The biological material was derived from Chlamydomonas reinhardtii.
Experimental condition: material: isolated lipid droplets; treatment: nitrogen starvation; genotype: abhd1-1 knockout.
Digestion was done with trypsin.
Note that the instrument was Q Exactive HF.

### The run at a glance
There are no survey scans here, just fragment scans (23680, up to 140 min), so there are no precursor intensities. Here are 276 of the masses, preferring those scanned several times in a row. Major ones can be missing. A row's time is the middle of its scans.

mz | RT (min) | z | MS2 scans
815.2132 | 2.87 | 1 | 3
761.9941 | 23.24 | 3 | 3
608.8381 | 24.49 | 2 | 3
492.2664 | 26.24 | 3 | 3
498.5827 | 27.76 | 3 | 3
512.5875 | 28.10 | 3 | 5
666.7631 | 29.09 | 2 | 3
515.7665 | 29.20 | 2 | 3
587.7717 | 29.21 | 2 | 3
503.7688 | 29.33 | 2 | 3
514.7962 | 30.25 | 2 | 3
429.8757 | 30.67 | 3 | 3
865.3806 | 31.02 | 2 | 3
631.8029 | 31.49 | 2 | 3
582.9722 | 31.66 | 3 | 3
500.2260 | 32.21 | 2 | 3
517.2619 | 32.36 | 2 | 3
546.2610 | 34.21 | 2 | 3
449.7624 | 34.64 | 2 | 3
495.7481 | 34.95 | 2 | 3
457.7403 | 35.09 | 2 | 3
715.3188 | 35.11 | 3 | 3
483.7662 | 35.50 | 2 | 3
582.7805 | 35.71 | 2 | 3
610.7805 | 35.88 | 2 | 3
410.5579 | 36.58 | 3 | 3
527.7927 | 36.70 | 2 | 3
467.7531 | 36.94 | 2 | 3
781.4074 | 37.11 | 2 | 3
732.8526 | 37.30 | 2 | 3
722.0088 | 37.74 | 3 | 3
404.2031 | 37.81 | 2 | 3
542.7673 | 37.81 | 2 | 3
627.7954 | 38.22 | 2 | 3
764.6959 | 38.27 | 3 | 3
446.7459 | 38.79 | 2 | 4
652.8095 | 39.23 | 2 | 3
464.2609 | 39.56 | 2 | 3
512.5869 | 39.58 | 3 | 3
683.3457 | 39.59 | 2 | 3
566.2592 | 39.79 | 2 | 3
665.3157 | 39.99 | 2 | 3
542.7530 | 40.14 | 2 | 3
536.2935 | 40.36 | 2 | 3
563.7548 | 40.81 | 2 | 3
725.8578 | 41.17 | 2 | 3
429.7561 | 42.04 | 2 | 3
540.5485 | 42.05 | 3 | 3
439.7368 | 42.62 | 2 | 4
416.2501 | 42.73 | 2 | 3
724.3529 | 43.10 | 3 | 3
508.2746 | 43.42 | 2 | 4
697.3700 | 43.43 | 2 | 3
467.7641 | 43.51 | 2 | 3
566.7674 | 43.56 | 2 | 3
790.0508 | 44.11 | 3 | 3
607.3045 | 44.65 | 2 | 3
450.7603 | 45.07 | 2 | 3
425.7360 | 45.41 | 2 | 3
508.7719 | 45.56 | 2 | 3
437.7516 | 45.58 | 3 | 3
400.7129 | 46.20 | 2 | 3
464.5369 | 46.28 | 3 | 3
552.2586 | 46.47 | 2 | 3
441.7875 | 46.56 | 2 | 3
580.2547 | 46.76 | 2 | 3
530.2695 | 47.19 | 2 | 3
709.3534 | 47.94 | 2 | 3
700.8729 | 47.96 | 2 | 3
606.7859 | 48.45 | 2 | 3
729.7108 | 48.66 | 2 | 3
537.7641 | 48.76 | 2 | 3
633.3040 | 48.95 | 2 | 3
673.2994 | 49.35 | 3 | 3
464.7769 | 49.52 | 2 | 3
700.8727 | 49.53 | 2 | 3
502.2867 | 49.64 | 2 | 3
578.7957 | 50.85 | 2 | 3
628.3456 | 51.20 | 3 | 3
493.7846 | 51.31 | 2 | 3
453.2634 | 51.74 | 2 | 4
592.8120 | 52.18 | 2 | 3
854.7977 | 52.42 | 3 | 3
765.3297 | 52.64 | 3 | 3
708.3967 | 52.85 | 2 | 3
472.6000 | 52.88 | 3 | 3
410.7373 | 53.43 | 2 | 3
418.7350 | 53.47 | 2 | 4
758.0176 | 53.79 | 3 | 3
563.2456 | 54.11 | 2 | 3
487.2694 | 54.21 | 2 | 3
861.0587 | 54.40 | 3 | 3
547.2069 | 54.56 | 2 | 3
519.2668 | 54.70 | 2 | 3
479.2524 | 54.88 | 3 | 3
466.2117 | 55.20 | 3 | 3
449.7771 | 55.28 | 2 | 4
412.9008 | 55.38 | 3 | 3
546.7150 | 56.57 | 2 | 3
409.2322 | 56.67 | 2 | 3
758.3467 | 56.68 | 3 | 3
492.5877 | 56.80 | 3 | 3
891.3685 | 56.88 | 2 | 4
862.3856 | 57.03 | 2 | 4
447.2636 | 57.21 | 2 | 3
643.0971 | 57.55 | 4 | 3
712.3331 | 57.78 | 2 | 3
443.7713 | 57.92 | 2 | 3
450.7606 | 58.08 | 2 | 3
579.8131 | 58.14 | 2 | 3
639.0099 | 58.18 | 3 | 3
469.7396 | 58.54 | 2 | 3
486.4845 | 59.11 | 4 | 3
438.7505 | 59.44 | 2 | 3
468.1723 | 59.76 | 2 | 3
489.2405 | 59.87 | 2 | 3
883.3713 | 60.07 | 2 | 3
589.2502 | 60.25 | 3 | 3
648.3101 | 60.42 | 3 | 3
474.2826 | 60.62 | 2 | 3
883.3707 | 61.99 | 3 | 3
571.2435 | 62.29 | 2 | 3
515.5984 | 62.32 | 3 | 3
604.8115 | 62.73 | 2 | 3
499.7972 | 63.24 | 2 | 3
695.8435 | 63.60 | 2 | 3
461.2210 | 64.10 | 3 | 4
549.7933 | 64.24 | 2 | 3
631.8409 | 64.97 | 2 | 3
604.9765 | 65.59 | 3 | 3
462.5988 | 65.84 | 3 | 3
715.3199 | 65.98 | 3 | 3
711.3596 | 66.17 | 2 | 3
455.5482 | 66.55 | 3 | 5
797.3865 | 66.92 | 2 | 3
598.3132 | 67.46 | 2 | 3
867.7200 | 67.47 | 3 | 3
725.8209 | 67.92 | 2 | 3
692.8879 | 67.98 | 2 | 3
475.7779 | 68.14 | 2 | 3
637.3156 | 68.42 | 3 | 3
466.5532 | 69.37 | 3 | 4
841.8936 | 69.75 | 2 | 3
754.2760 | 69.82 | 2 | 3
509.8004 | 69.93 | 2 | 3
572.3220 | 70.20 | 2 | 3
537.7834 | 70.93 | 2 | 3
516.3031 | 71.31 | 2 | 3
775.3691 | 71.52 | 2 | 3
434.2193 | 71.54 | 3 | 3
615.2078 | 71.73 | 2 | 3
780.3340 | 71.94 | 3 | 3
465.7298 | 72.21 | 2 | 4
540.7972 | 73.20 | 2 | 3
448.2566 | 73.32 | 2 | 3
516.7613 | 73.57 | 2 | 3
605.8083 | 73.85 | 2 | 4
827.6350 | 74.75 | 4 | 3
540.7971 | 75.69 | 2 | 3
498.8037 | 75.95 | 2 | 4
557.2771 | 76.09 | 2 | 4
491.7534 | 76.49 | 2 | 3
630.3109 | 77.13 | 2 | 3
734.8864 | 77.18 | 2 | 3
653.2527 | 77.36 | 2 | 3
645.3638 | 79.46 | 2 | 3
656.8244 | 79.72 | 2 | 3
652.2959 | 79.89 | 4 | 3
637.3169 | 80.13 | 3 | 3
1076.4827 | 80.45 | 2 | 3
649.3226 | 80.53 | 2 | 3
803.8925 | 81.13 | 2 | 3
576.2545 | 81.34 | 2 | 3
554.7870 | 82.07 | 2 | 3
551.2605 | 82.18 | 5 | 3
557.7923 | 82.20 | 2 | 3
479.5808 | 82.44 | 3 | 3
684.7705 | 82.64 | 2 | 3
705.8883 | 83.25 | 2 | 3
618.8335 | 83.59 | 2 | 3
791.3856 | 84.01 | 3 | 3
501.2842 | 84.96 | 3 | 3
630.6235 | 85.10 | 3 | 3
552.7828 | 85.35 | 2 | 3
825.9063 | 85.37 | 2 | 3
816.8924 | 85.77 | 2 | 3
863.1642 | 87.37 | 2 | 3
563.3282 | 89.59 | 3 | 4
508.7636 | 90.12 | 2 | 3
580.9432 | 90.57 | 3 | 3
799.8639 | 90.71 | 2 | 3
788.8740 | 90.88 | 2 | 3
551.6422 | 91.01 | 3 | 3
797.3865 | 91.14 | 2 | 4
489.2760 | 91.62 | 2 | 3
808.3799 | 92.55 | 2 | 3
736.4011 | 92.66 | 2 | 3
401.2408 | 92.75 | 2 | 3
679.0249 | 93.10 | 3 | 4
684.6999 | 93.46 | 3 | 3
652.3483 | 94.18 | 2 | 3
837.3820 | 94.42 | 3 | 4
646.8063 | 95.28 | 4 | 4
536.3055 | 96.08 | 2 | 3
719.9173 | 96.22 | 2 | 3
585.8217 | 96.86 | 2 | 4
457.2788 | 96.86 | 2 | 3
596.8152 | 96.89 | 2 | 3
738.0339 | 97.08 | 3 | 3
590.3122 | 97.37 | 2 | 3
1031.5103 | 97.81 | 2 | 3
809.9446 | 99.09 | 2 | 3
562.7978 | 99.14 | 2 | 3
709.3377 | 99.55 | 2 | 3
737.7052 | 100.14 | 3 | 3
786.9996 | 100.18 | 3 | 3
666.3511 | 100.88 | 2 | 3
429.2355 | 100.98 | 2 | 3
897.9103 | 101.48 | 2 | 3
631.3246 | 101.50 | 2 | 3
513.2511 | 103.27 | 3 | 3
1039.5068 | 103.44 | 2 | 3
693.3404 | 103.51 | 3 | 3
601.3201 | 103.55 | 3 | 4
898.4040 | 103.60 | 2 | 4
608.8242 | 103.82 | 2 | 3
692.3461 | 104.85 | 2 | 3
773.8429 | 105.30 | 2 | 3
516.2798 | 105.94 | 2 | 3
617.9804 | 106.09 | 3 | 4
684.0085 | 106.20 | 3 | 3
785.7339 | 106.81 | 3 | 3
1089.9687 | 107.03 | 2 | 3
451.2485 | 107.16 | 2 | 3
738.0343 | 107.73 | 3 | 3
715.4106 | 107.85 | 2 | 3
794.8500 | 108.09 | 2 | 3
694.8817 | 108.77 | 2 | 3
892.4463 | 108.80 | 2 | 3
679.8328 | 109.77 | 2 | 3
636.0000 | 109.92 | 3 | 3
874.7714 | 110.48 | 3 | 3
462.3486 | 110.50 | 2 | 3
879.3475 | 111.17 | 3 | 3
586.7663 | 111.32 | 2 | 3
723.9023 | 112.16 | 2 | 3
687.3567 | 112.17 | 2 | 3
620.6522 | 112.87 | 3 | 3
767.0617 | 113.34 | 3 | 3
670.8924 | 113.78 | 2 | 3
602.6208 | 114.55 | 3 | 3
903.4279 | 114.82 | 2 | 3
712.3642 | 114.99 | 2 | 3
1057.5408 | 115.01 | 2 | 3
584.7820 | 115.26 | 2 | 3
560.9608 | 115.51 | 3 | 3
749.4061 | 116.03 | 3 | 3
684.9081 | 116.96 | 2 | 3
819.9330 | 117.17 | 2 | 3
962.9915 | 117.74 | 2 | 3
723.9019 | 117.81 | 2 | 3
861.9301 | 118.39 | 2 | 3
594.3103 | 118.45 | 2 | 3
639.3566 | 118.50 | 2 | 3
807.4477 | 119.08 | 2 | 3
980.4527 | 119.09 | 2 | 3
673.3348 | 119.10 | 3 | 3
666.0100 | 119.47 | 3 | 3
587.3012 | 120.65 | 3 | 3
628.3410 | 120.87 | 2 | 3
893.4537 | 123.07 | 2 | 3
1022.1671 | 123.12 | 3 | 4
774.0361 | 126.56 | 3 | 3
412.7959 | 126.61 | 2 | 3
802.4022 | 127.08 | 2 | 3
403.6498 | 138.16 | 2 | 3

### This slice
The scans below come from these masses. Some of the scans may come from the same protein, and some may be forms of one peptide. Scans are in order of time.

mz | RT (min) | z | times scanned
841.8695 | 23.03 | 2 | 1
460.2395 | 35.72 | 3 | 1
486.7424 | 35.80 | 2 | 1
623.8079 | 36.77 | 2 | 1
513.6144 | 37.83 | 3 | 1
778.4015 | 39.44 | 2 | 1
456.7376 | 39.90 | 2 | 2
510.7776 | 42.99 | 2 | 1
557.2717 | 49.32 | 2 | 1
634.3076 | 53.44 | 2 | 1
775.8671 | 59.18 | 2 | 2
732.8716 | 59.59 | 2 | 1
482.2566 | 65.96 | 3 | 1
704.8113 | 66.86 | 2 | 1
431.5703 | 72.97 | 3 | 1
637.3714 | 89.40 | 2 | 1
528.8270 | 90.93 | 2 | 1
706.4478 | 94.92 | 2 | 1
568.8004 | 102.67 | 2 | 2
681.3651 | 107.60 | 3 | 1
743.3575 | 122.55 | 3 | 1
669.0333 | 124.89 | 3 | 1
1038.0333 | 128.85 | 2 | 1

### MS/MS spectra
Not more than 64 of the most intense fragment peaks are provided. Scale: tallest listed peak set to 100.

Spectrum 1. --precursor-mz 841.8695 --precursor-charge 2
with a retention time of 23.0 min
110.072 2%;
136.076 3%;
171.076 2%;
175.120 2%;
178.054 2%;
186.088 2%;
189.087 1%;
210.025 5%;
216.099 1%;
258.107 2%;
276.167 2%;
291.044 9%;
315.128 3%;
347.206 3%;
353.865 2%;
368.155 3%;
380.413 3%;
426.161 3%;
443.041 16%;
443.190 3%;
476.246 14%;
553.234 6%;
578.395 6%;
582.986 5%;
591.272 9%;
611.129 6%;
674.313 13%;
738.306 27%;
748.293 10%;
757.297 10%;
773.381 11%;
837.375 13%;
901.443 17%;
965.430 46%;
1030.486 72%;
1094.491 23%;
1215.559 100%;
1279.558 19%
Peaks accounted for: b2-H2O = 171.076 | y1 = 175.120 | int(GAG) = 186.088 | b2 = 189.087 | int(SGA) = 216.099 | b3-H2O = 258.107 | y2 = 276.167 | b4-H2O = 315.128 | y3 = 347.206 | b6-H2O = 443.190 | y4 = 476.246 | y5 = 591.272 | y6-CH4SO = 674.313 | y6 = 738.306 | y7-CH4SO = 773.381 | y7 = 837.375 | y8-CH4SO = 901.443 | y8 = 965.430 | y9-CH4SO = 1030.486 | y9 = 1094.491 | y11-CH4SO = 1215.559 | y11 = 1279.558
Call: STSGAGQEQVM[+15.9949]DEATR (confidence 99%)
From: Transmembrane protein 208 (CHLRE_02g096850v5, A0A2K3E232)

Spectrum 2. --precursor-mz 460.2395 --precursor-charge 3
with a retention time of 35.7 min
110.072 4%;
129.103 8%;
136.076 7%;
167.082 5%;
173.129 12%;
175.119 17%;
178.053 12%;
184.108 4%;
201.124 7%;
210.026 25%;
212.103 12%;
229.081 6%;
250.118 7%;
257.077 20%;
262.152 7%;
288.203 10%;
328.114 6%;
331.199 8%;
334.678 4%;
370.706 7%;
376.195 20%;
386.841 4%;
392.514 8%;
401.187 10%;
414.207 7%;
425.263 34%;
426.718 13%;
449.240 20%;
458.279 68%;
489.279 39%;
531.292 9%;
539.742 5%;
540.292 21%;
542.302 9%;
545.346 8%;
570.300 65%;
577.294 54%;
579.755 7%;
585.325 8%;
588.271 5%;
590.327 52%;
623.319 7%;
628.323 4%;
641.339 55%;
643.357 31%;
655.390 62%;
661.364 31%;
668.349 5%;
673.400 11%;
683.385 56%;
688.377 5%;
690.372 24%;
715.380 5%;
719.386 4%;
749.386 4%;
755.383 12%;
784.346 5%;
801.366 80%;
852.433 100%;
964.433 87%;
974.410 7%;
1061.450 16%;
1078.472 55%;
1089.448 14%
Peaks accounted for: immonium H = 110.072 | y1 = 175.119 | y5^2 = 334.678 | y7^2 = 426.718 | y4 = 531.292 | y5 = 668.349 | y6 = 755.383 | y7 = 852.433
Call: APTGSLPSHLQDR (confidence 90%)
From: histidine kinase (CHLRE_02g074150v5, A0A2K3E007)

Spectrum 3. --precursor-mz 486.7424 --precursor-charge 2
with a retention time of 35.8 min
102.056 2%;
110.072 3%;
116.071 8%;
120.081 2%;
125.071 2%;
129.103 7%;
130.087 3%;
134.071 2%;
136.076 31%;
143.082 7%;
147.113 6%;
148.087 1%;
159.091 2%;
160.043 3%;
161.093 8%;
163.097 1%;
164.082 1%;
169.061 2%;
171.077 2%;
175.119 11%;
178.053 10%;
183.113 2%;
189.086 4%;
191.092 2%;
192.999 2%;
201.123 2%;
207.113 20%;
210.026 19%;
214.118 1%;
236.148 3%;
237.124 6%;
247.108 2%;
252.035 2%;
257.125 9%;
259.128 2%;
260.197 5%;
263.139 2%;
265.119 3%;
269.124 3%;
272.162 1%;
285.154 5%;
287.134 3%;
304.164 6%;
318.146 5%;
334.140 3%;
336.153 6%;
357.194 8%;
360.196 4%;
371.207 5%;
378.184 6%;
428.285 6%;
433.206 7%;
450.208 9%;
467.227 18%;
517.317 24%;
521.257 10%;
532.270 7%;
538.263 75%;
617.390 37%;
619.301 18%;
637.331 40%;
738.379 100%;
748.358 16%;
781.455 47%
Peaks accounted for: immonium E = 102.056 | immonium Y = 136.076 | y1 = 175.119 | int(TV-H2O) = 183.113 | int(TV) = 201.123 | a2 = 207.113 | int(YT-CO) = 237.124 | int(YT-H2O) = 247.108 | int(YT) = 265.119 | int(TVA) = 272.162 | y2-NH3 = 287.134 | y2 = 304.164 | b3-H2O = 318.146 | b3 = 336.153 | y3 = 467.227 | y4 = 538.263 | y5 = 637.331 | y6 = 738.379
Call: AYTVAYER (confidence 99%)
From: Uncharacterized protein (CHLRE_17g705900v5, A8IRD3)

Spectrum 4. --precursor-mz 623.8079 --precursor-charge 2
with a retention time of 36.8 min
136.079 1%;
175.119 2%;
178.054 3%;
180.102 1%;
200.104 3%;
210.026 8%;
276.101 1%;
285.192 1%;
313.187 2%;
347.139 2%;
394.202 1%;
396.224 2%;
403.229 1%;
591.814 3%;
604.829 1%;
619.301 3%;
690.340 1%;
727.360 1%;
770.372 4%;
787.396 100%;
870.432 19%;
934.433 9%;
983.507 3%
Peaks accounted for: y1 = 175.119 | b3 = 200.104 | a4 = 285.192 | b4 = 313.187 | y7^2 = 394.202 | b5-CH4SO = 396.224 | y3 = 403.229 | precursor-CH4SO^2 = 591.814 | y5 = 619.301 | y6 = 690.340 | y7-NH3 = 770.372 | y7 = 787.396 | y8-CH4SO = 870.432 | y8 = 934.433
Call: GAALM[+15.9949]PASEVER (confidence 99%)
From: Bacterial surface antigen (D15) domain-containing protein (CHLRE_03g175200v5, A8IE32)

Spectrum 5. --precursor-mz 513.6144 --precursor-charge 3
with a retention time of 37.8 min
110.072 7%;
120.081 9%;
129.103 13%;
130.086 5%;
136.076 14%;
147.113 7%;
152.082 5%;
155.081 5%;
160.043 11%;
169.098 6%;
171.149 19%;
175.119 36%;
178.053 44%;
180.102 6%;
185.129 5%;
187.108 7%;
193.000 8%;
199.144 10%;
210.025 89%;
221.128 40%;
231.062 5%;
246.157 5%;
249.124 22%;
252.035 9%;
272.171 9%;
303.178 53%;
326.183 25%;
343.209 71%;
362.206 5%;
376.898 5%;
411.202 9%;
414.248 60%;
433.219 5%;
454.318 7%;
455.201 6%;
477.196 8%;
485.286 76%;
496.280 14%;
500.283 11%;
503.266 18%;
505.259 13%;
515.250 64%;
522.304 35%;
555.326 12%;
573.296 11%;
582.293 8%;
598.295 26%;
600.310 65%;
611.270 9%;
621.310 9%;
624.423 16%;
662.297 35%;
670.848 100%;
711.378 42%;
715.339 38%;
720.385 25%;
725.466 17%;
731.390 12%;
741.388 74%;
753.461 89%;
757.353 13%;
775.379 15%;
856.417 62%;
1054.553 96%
Peaks accounted for: int(AP) = 169.098 | a2 = 171.149 | y1 = 175.119 | b2 = 199.144 | int(DD) = 231.062 | y2 = 246.157 | y3-NH3 = 326.183 | y3 = 343.209 | y4 = 414.248 | b4 = 454.318 | y5 = 485.286 | y6-H2O = 582.293 | y6 = 600.310 | y12^2 = 621.310 | b6 = 624.423 | y13^2 = 670.848 | y14-H2O^2 = 711.378 | y7 = 715.339 | y14^2 = 720.385 | a7 = 725.466 | b7 = 753.461 | b10 = 1054.553
Call: VVVRVAEADDAAPAR (confidence 99%)
From: Enoyl reductase (ER) domain-containing protein (CHLRE_06g297400v5, A0A2K3DQP6)

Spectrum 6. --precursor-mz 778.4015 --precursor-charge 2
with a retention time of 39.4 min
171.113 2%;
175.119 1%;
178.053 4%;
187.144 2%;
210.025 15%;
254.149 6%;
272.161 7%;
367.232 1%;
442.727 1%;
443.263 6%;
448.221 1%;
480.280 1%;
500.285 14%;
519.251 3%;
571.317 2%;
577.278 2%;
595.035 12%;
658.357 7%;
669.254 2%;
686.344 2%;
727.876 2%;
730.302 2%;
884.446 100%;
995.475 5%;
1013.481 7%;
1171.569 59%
Peaks accounted for: b2 = 171.113 | b3-H2O = 254.149 | b3 = 272.161 | b4-H2O = 367.232 | y10^2 = 442.727 | y5 = 443.263 | y6 = 500.285 | y7 = 571.317 | y13-H2O^2 = 577.278 | y8 = 658.357 | y10 = 884.446 | y11-H2O = 995.475 | y11 = 1013.481 | y13 = 1171.569
Call: VATLGTEPESAGPAGAK (confidence 99%)
From: C2 domain-containing protein (CHLRE_12g498950v5, A8JGI8)

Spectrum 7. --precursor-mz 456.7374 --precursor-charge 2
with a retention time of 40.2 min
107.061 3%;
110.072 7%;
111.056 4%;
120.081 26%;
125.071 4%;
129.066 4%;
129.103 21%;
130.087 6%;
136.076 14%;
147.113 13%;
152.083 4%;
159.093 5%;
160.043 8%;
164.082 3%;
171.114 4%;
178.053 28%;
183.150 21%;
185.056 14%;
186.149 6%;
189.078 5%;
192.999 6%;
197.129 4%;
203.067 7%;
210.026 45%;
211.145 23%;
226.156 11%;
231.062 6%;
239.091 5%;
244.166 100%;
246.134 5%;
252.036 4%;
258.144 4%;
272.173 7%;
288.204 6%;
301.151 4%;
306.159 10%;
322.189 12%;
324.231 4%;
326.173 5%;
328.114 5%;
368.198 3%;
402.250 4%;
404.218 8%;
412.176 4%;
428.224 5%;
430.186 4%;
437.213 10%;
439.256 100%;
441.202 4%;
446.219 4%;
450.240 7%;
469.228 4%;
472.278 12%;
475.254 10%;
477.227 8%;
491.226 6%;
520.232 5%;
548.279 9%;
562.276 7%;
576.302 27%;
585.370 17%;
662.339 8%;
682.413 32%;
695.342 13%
Peaks accounted for: y1-H2O = 129.103 | y1-NH3 = 130.087 | y1 = 147.113 | a2 = 203.067 | y2-H2O = 226.156 | b2 = 231.062 | y2 = 244.166 | int(PII) = 324.231 | int(DPI) = 326.173 | b3 = 328.114 | int(DPII) = 439.256 | b4 = 441.202 | y4 = 472.278 | y6 = 682.413
Call: DDPIIDPK (confidence 99%)
From: AB hydrolase-1 domain-containing protein (CHLRE_12g532200v5, A0A2K3D4X5)

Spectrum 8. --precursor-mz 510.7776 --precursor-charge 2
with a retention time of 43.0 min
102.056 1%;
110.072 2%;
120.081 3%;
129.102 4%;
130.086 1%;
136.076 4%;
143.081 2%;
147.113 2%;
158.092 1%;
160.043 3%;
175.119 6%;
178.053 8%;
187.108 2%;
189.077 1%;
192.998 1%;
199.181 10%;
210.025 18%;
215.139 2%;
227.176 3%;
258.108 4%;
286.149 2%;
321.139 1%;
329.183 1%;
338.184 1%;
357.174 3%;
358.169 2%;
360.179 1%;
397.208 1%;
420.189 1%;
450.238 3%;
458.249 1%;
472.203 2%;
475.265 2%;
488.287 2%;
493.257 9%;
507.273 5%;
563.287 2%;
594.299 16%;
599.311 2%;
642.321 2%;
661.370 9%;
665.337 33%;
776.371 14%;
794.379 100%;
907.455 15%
Peaks accounted for: immonium E = 102.056 | immonium F = 120.081 | y1-NH3 = 158.092 | y1 = 175.119 | a2 = 199.181 | b2 = 227.176 | y2-NH3 = 286.149 | int(SGFQ) = 420.189 | y4 = 507.273 | y5 = 594.299 | y6 = 665.337 | y7-H2O = 776.371 | y7 = 794.379 | y8 = 907.455
Call: IIEASGFQR (confidence 99%)
From: Bacterial surface antigen (D15) domain-containing protein (CHLRE_03g175200v5, A8IE32)

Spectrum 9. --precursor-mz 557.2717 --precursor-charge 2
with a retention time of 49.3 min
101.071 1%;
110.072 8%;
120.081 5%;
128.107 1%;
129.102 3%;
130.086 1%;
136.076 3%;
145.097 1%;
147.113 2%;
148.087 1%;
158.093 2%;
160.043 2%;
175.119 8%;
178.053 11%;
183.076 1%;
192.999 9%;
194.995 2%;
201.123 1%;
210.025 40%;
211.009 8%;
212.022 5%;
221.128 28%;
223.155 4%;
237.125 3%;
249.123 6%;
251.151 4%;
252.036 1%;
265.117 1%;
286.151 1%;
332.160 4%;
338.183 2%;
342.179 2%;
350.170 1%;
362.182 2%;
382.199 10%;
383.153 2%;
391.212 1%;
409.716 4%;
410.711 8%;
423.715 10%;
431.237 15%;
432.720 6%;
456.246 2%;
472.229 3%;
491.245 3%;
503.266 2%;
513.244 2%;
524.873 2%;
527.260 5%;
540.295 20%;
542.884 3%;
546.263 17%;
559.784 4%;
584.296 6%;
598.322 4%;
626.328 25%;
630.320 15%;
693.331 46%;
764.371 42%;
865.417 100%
Peaks accounted for: immonium Q = 101.071 | immonium F = 120.081 | y1-NH3 = 158.093 | y1 = 175.119 | a2 = 221.128 | b2 = 249.123 | y2-NH3 = 286.151 | b3-H2O = 332.160 | b3 = 350.170 | y3 = 431.237 | y4 = 546.263 | y5 = 693.331 | y6 = 764.371 | y7 = 865.417
Call: TFTAFDQQR (confidence 99%)
From: EF-hand domain-containing protein (CHLRE_03g200050v5, A8IXR0)

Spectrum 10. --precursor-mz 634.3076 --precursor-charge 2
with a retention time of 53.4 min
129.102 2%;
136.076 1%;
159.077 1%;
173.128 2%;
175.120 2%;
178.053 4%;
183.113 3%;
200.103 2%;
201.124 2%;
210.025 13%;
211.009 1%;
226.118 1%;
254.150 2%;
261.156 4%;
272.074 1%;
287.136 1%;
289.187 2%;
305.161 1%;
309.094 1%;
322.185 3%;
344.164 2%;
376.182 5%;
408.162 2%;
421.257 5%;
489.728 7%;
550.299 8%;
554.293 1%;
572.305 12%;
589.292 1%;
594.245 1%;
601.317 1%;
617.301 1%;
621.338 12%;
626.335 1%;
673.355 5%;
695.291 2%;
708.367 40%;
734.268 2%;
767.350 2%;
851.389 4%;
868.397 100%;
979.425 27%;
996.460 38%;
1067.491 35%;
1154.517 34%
Peaks accounted for: int(SA) = 159.077 | a2 = 173.128 | y1 = 175.120 | b2-H2O = 183.113 | int(AQ) = 200.103 | b2 = 201.124 | b3-H2O = 254.150 | int(SAQ) = 287.136 | y2-NH3 = 305.161 | y2 = 322.185 | y3 = 421.257 | y8-H2O^2 = 489.728 | y4 = 550.299 | y5 = 621.338 | y6 = 708.367 | y7 = 868.397 | y8-NH3 = 979.425 | y8 = 996.460 | y9 = 1067.491 | y10 = 1154.517
Call: LSAQC[+57.0215]SAEVFR (confidence 99%)
From: Golgi apparatus protein 1 (CHLRE_01g005050v5, A8JFZ2)

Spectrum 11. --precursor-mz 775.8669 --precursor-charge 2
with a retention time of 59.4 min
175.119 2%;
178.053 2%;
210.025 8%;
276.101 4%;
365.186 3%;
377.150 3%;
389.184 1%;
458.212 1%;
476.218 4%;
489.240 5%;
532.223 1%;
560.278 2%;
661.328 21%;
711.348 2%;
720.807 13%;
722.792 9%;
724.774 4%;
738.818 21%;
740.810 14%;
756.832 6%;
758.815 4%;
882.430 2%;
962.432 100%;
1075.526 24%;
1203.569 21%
Peaks accounted for: y1 = 175.119 | int(M[+15.9949]Q) = 276.101 | int(TM[+15.9949]Q) = 377.150 | int(M[+15.9949]QI) = 389.184 | b4-H2O = 458.212 | b4 = 476.218 | y4 = 489.240 | y5 = 560.278 | y6 = 661.328 | y8 = 962.432 | y9 = 1075.526 | y10 = 1203.569
Call: VTM[+15.9949]QIWDTAGQER (confidence 99%)
From: GTP-binding protein YPTC5 (YPTC5, Q39573)

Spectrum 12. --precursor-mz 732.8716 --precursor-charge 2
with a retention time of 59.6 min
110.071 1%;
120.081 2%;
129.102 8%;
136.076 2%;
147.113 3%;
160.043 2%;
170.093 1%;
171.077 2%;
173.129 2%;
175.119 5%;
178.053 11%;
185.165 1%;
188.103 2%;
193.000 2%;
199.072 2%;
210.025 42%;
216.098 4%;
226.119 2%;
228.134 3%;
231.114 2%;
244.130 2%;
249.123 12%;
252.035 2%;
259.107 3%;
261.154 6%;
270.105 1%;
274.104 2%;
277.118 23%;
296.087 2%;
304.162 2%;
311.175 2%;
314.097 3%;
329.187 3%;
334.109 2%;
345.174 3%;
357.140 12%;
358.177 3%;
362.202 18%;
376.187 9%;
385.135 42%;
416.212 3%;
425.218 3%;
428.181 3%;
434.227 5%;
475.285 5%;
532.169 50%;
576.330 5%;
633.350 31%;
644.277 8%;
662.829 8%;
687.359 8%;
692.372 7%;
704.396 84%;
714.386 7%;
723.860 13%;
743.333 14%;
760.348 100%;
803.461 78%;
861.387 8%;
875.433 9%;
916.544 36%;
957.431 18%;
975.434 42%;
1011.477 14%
Peaks accounted for: y1-H2O = 129.102 | y1 = 147.113 | a2 = 188.103 | b2-NH3 = 199.072 | b2 = 216.098 | int(VAG) = 228.134 | y2-NH3 = 244.130 | y2 = 261.154 | int(SDA) = 274.104 | b3-NH3 = 314.097 | y3-NH3 = 345.174 | y3 = 362.202 | b4-NH3 = 385.135 | y4 = 475.285 | b5-NH3 = 532.169 | y5 = 576.330 | y6 = 633.350 | b6-H2O = 644.277 | y7-NH3 = 687.359 | y7 = 704.396 | precursor-H2O^2 = 723.860 | b7-H2O = 743.333 | y8 = 803.461 | y9 = 916.544
Call: QSDAM[+15.9949]IVAGTLTNK (confidence 99%)
From: NADH:ubiquinone oxidoreductase subunit 10 (CHLRE_12g492300v5, Q6V9B0)

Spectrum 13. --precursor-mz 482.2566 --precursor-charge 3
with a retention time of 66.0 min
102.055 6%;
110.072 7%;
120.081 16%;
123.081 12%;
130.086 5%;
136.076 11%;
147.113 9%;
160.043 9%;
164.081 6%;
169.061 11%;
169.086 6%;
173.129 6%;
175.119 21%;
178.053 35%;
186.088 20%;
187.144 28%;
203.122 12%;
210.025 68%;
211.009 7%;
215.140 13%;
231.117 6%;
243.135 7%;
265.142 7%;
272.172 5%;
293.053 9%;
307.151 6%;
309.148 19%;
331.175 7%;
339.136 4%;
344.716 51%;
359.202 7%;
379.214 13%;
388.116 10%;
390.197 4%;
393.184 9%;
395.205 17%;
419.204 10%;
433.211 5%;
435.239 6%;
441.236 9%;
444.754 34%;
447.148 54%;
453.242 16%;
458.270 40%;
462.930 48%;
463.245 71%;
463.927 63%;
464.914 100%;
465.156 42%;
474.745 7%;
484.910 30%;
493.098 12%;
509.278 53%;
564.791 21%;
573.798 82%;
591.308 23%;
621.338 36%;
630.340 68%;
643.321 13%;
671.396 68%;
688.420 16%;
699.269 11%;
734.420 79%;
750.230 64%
Peaks accounted for: immonium E = 102.055 | immonium F = 120.081 | b2-NH3 = 169.061 | y1 = 175.119 | b2 = 186.088 | y5^2 = 344.716 | y7^2 = 444.754 | y8^2 = 509.278 | y9-H2O^2 = 564.791 | y9^2 = 573.798 | y10-H2O^2 = 621.338 | y10^2 = 630.340 | y5-NH3 = 671.396 | y5 = 688.420
Call: GQLEEAEPLFRR (confidence 99%)
From: Uncharacterized protein (CHLRE_12g495250v5, A0A2K3D212)

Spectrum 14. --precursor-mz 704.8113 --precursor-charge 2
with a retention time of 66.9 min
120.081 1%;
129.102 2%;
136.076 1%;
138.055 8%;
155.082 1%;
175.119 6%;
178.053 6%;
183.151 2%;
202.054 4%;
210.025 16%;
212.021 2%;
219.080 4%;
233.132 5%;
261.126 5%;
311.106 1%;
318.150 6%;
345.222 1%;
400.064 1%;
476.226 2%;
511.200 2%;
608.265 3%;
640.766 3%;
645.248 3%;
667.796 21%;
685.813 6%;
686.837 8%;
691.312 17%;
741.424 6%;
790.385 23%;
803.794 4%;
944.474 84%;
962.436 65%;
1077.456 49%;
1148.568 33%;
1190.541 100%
Peaks accounted for: b2-CH4SO = 155.082 | y1 = 175.119 | b2 = 219.080 | int(M[+15.9949]L-CO) = 233.132 | int(M[+15.9949]L) = 261.126 | y3 = 476.226 | y5 = 691.312 | y6 = 790.385 | y8 = 962.436 | y9 = 1077.456 | y10 = 1190.541
Call: AM[+15.9949]LDGDVSQWDR (confidence 99%)
From: Partial AB-hydrolase lipase domain-containing protein (CHLRE_12g541352v5, A0A2K3D712)

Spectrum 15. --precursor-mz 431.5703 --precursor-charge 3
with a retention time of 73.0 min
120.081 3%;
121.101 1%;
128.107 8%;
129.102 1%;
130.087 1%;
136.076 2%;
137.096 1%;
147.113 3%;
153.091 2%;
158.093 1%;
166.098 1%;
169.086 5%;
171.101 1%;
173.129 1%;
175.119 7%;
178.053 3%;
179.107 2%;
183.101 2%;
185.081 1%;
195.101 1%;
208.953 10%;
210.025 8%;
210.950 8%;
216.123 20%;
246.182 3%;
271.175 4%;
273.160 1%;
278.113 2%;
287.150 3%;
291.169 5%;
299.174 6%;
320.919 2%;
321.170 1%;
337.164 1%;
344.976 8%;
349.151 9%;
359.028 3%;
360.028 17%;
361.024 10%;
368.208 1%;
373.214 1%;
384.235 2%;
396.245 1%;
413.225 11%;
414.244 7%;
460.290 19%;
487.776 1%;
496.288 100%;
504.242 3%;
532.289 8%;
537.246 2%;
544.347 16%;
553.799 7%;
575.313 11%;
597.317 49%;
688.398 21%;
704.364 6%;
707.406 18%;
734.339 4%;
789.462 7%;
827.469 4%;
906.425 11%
Peaks accounted for: immonium F = 120.081 | y1-NH3 = 158.093 | y1 = 175.119 | y2-NH3 = 271.175 | y7-NH3^2 = 414.244 | y4 = 460.290 | y8-NH3^2 = 487.776 | y8^2 = 496.288 | int(DFRL) = 532.289 | y9^2 = 553.799 | y5 = 575.313 | y10^2 = 597.317 | y6 = 688.398 | y7-NH3 = 827.469
Call: VSDFRLDTALR (confidence 99%)
From: Golgi apparatus protein 1 (CHLRE_01g005050v5, A8JFZ2)

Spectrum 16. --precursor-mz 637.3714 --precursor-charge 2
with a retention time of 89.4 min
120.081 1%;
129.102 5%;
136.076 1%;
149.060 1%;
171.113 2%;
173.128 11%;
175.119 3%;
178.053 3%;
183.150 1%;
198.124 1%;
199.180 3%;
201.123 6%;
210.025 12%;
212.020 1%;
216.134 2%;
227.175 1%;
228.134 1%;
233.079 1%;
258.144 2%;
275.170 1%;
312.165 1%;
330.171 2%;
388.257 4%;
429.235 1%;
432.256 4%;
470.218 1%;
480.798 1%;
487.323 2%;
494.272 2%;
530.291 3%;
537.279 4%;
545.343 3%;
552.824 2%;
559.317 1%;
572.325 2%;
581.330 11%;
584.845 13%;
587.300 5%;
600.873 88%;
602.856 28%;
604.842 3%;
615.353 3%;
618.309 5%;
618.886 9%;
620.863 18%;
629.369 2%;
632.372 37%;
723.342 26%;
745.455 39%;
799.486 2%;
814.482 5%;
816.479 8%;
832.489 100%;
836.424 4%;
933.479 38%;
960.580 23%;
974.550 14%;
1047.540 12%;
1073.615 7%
Peaks accounted for: y1-H2O = 129.102 | a2 = 173.128 | b2 = 201.123 | y2-NH3 = 258.144 | y2 = 275.170 | y3 = 388.257 | y4 = 487.323 | y11-H2O^2 = 584.845 | y7 = 816.479 | y9 = 974.550 | y10 = 1073.615
Call: SIVGTSLEVIQK (confidence 90%)
From: Large ribosomal subunit protein eL24-related N-terminal domain-containing protein (CHLRE_09g391097v5, A0A2K3DE61)
Likely interfering peptide: ILNPIGEGAFSR, 2+, precursor 637.35. Ions: y1 = 175.119 | b2 = 227.175 | y5 = 537.279 | y7 = 723.342 | y8 = 836.424 | y9 = 933.479

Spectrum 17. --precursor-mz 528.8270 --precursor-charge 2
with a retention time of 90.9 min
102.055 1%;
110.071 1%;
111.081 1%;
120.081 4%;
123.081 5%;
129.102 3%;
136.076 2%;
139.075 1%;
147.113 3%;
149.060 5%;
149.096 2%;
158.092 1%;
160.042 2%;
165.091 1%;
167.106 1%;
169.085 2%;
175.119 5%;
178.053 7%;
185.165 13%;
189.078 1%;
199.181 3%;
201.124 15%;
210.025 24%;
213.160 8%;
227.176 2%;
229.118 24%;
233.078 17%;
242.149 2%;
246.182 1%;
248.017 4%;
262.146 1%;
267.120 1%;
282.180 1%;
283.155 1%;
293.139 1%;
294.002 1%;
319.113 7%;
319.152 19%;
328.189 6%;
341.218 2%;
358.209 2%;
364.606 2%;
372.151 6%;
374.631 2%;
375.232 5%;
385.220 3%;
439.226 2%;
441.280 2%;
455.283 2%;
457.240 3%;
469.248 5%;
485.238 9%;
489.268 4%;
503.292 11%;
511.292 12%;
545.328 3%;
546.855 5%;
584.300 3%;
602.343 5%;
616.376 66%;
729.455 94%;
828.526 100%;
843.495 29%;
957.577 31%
Peaks accounted for: immonium E = 102.055 | y1-NH3 = 158.092 | y1 = 175.119 | int(VL-CO) = 185.165 | int(LL-CO) = 199.181 | a2 = 201.124 | int(VL) = 213.160 | int(LL) = 227.176 | b2 = 229.118 | int(LQ) = 242.149 | b3 = 328.189 | y3-NH3 = 358.209 | y3 = 375.232 | int(EVLL) = 455.283 | y4 = 503.292 | y5 = 616.376 | y6 = 729.455 | y7 = 828.526 | y8 = 957.577
Call: VEVLLQLSR (confidence 90%)
From: Uncharacterized protein (CHLRE_10g420000v5, A0A2K3D943)

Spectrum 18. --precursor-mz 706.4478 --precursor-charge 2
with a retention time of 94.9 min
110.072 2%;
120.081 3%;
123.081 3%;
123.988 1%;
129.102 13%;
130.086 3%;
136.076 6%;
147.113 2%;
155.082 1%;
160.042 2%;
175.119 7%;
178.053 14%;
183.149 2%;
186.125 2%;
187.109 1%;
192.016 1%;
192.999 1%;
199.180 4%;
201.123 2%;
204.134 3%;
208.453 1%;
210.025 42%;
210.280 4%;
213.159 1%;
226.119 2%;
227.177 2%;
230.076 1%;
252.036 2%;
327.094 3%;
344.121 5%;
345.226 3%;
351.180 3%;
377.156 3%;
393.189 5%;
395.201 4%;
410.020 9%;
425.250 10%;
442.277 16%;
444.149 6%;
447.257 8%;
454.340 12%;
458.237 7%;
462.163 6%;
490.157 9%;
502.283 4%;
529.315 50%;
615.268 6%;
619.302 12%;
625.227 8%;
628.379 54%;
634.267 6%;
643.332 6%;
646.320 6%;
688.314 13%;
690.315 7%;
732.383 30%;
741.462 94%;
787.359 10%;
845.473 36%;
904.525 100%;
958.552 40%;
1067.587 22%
Peaks accounted for: y1-H2O = 129.102 | y1-NH3 = 130.086 | y1 = 147.113 | y2-H2O = 186.125 | y2-NH3 = 187.109 | a2 = 199.180 | y2 = 204.134 | b2 = 227.177 | y5 = 447.257 | b4 = 454.340 | y11^2 = 529.315 | y7 = 619.302 | y8 = 732.383 | y9 = 845.473 | y10 = 958.552
Call: LLKVIILGDSGVGK (confidence 99%)
From: GTP-binding protein YPTC5 (YPTC5, Q39573)

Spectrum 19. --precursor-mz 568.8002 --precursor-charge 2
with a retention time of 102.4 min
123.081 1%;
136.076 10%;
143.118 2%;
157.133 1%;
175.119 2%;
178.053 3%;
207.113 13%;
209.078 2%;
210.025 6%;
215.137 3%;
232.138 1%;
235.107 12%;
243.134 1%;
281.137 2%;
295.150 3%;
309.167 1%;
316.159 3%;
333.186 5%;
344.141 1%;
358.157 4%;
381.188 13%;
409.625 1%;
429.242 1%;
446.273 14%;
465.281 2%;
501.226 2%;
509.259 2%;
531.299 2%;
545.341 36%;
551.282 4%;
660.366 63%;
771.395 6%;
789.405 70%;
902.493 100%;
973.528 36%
Peaks accounted for: immonium Y = 136.076 | y1 = 175.119 | a2 = 207.113 | int(LT) = 215.137 | y2 = 232.138 | b2 = 235.107 | int(LE) = 243.134 | y3-NH3 = 316.159 | y3 = 333.186 | int(LED) = 358.157 | y4-NH3 = 429.242 | y4 = 446.273 | y5 = 545.341 | y6 = 660.366 | y7-H2O = 771.395 | y7 = 789.405 | y8 = 902.493 | y9 = 973.528
Call: YALEDVLTGR (confidence 99%)
From: Uncharacterized protein (CHLRE_10g420000v5, A0A2K3D943)

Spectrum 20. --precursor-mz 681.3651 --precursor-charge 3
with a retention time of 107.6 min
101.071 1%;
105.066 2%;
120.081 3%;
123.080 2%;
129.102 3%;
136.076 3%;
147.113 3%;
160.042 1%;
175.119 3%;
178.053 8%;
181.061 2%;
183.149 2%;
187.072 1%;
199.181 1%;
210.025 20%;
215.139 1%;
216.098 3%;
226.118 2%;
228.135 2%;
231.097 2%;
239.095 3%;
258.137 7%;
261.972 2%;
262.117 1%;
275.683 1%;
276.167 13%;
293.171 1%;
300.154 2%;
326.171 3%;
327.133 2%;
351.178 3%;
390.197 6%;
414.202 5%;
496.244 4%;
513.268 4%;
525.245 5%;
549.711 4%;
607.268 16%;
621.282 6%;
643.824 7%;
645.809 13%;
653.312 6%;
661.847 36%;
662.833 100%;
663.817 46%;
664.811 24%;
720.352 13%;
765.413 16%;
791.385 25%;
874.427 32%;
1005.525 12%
Peaks accounted for: y1 = 175.119 | b2 = 187.072 | y2 = 276.167 | b3 = 300.154 | int(PLD) = 326.171 | b4 = 414.202 | b5-NH3 = 496.244 | b5 = 513.268 | y5 = 607.268 | y6 = 720.352 | y14^2 = 765.413 | y7 = 791.385 | y9 = 1005.525
Call: ADLNVPLDKATLAITDDTR (confidence 99%)
From: Phosphoglycerate kinase, chloroplastic (P41758)

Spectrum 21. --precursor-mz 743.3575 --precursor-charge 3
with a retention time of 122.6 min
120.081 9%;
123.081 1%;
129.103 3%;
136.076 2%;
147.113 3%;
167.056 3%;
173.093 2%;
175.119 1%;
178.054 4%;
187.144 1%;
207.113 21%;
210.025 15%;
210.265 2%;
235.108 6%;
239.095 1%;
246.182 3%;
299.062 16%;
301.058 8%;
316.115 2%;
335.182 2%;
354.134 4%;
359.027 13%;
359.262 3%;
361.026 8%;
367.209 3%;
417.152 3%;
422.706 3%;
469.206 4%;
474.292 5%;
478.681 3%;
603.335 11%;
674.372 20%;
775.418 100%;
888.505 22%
Peaks accounted for: immonium F = 120.081 | y1-H2O = 129.103 | y1 = 147.113 | int(TA) = 173.093 | a2 = 207.113 | b2 = 235.108 | y2 = 246.182 | int(AED) = 316.115 | y3 = 359.262 | y4 = 474.292 | y5 = 603.335 | y6 = 674.372 | y7 = 775.418 | y8 = 888.505
Call: SFEELDKDGDGFITAEDLVK (confidence 90%)
From: Calcium-dependent protein kinase (CHLRE_13g571700v5, A8HSJ3)

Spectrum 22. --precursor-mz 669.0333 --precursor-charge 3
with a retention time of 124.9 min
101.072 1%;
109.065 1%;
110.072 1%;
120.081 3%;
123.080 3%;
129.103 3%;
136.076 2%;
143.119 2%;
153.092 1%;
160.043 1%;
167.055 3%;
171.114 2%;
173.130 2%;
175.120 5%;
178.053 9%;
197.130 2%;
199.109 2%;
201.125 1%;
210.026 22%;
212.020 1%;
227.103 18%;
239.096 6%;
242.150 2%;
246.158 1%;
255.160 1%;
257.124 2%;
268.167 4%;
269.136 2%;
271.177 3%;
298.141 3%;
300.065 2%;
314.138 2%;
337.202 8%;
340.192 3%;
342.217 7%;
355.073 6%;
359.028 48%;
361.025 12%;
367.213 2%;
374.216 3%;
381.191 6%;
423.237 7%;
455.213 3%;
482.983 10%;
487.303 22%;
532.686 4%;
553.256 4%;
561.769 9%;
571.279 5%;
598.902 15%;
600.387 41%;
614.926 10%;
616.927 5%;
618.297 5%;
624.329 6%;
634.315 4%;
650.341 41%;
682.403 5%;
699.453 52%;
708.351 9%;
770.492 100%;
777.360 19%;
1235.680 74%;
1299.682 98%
Peaks accounted for: immonium Q = 101.072 | immonium H = 110.072 | y1 = 175.120 | y2 = 246.158 | int(PDT) = 314.138 | y3 = 374.216 | y4 = 487.303 | b11-NH3^2 = 553.256 | b11^2 = 561.769 | int(PDTLGS) = 571.279 | y5 = 600.387 | y6 = 699.453 | y7 = 770.492 | b8-H2O = 777.360
Call: SHPDTLGSVNNLAVLLQAR (confidence 90%)
From: Uncharacterized protein (CHLRE_12g495250v5, A0A2K3D212)

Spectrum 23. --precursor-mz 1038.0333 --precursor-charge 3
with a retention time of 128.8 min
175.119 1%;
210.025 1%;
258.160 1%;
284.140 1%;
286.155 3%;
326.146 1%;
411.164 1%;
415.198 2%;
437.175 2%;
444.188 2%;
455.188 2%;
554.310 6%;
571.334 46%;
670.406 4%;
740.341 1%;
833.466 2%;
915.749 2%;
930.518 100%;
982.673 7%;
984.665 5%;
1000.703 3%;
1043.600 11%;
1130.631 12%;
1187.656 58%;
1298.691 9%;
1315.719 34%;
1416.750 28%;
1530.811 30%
Peaks accounted for: none made
Call: not identified

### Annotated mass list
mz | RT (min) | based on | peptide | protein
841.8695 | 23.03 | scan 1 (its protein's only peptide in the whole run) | STSGAGQEQVM[+15.9949]DEATR | Transmembrane protein 208 (A0A2K3E232) (rests on one peptide)
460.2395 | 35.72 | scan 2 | APTGSLPSHLQDR | histidine kinase (A0A2K3E007)
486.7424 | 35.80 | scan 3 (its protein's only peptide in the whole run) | AYTVAYER | Uncharacterized protein (A8IRD3) (rests on one peptide)
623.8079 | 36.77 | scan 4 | GAALM[+15.9949]PASEVER | Bacterial surface antigen (D15) domain-containing protein (A8IE32)
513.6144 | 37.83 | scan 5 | VVVRVAEADDAAPAR | Enoyl reductase (ER) domain-containing protein (A0A2K3DQP6)
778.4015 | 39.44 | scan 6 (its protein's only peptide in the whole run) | VATLGTEPESAGPAGAK | C2 domain-containing protein (A8JGI8) (rests on one peptide)
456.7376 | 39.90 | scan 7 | DDPIIDPK | AB hydrolase-1 domain-containing protein (A0A2K3D4X5)
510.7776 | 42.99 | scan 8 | IIEASGFQR | Bacterial surface antigen (D15) domain-containing protein (A8IE32)
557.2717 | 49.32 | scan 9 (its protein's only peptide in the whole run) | TFTAFDQQR | EF-hand domain-containing protein (A8IXR0) (rests on one peptide)
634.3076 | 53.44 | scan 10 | LSAQC[+57.0215]SAEVFR | Golgi apparatus protein 1 (A8JFZ2)
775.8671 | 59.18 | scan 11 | VTM[+15.9949]QIWDTAGQER | YPTC5
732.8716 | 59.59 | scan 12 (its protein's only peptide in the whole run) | QSDAM[+15.9949]IVAGTLTNK | NADH:ubiquinone oxidoreductase subunit 10 (Q6V9B0) (rests on one peptide)
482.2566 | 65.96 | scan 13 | GQLEEAEPLFRR | Uncharacterized protein (A0A2K3D212)
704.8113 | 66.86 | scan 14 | AM[+15.9949]LDGDVSQWDR | Partial AB-hydrolase lipase domain-containing protein (A0A2K3D712)
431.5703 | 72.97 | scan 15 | VSDFRLDTALR | Golgi apparatus protein 1 (A8JFZ2)
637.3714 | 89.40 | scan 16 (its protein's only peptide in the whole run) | SIVGTSLEVIQK | Large ribosomal subunit protein eL24-related N-terminal domain-containing protein (A0A2K3DE61) (rests on one peptide)
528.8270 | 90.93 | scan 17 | VEVLLQLSR | Uncharacterized protein (A0A2K3D943)
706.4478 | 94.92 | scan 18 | LLKVIILGDSGVGK | YPTC5
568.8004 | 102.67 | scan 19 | YALEDVLTGR | Uncharacterized protein (A0A2K3D943)
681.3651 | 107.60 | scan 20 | ADLNVPLDKATLAITDDTR | Phosphoglycerate kinase, chloroplastic (P41758)
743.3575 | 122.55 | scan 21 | SFEELDKDGDGFITAEDLVK | Calcium-dependent protein kinase (A8HSJ3)
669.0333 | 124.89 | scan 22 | SHPDTLGSVNNLAVLLQAR | Uncharacterized protein (A0A2K3D212)
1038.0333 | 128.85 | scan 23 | unassigned | -

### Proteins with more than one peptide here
- Scans 4 and 8: 2 peptides of Bacterial surface antigen (D15) domain-containing protein (CHLRE_03g175200v5, A8IE32). These scans cover residues 253-264 and 357-365 of its 798 residues.
- Scans 10 and 15: 2 peptides of Golgi apparatus protein 1 (CHLRE_01g005050v5, A8JFZ2). These scans cover residues 159-169 and 291-301 of its 870 residues.
- Scans 11 and 18: 2 peptides of GTP-binding protein YPTC5 (YPTC5, Q39573). These scans cover residues 8-21 and 57-69 of its 206 residues.
- Scans 13 and 22: 2 peptides of Uncharacterized protein (CHLRE_12g495250v5, A0A2K3D212). These scans cover residues 604-615 and 627-645 of its 730 residues.
- Scans 17 and 19: 2 peptides of Uncharacterized protein (CHLRE_10g420000v5, A0A2K3D943). These scans cover residues 53-61 and 125-134 of its 179 residues.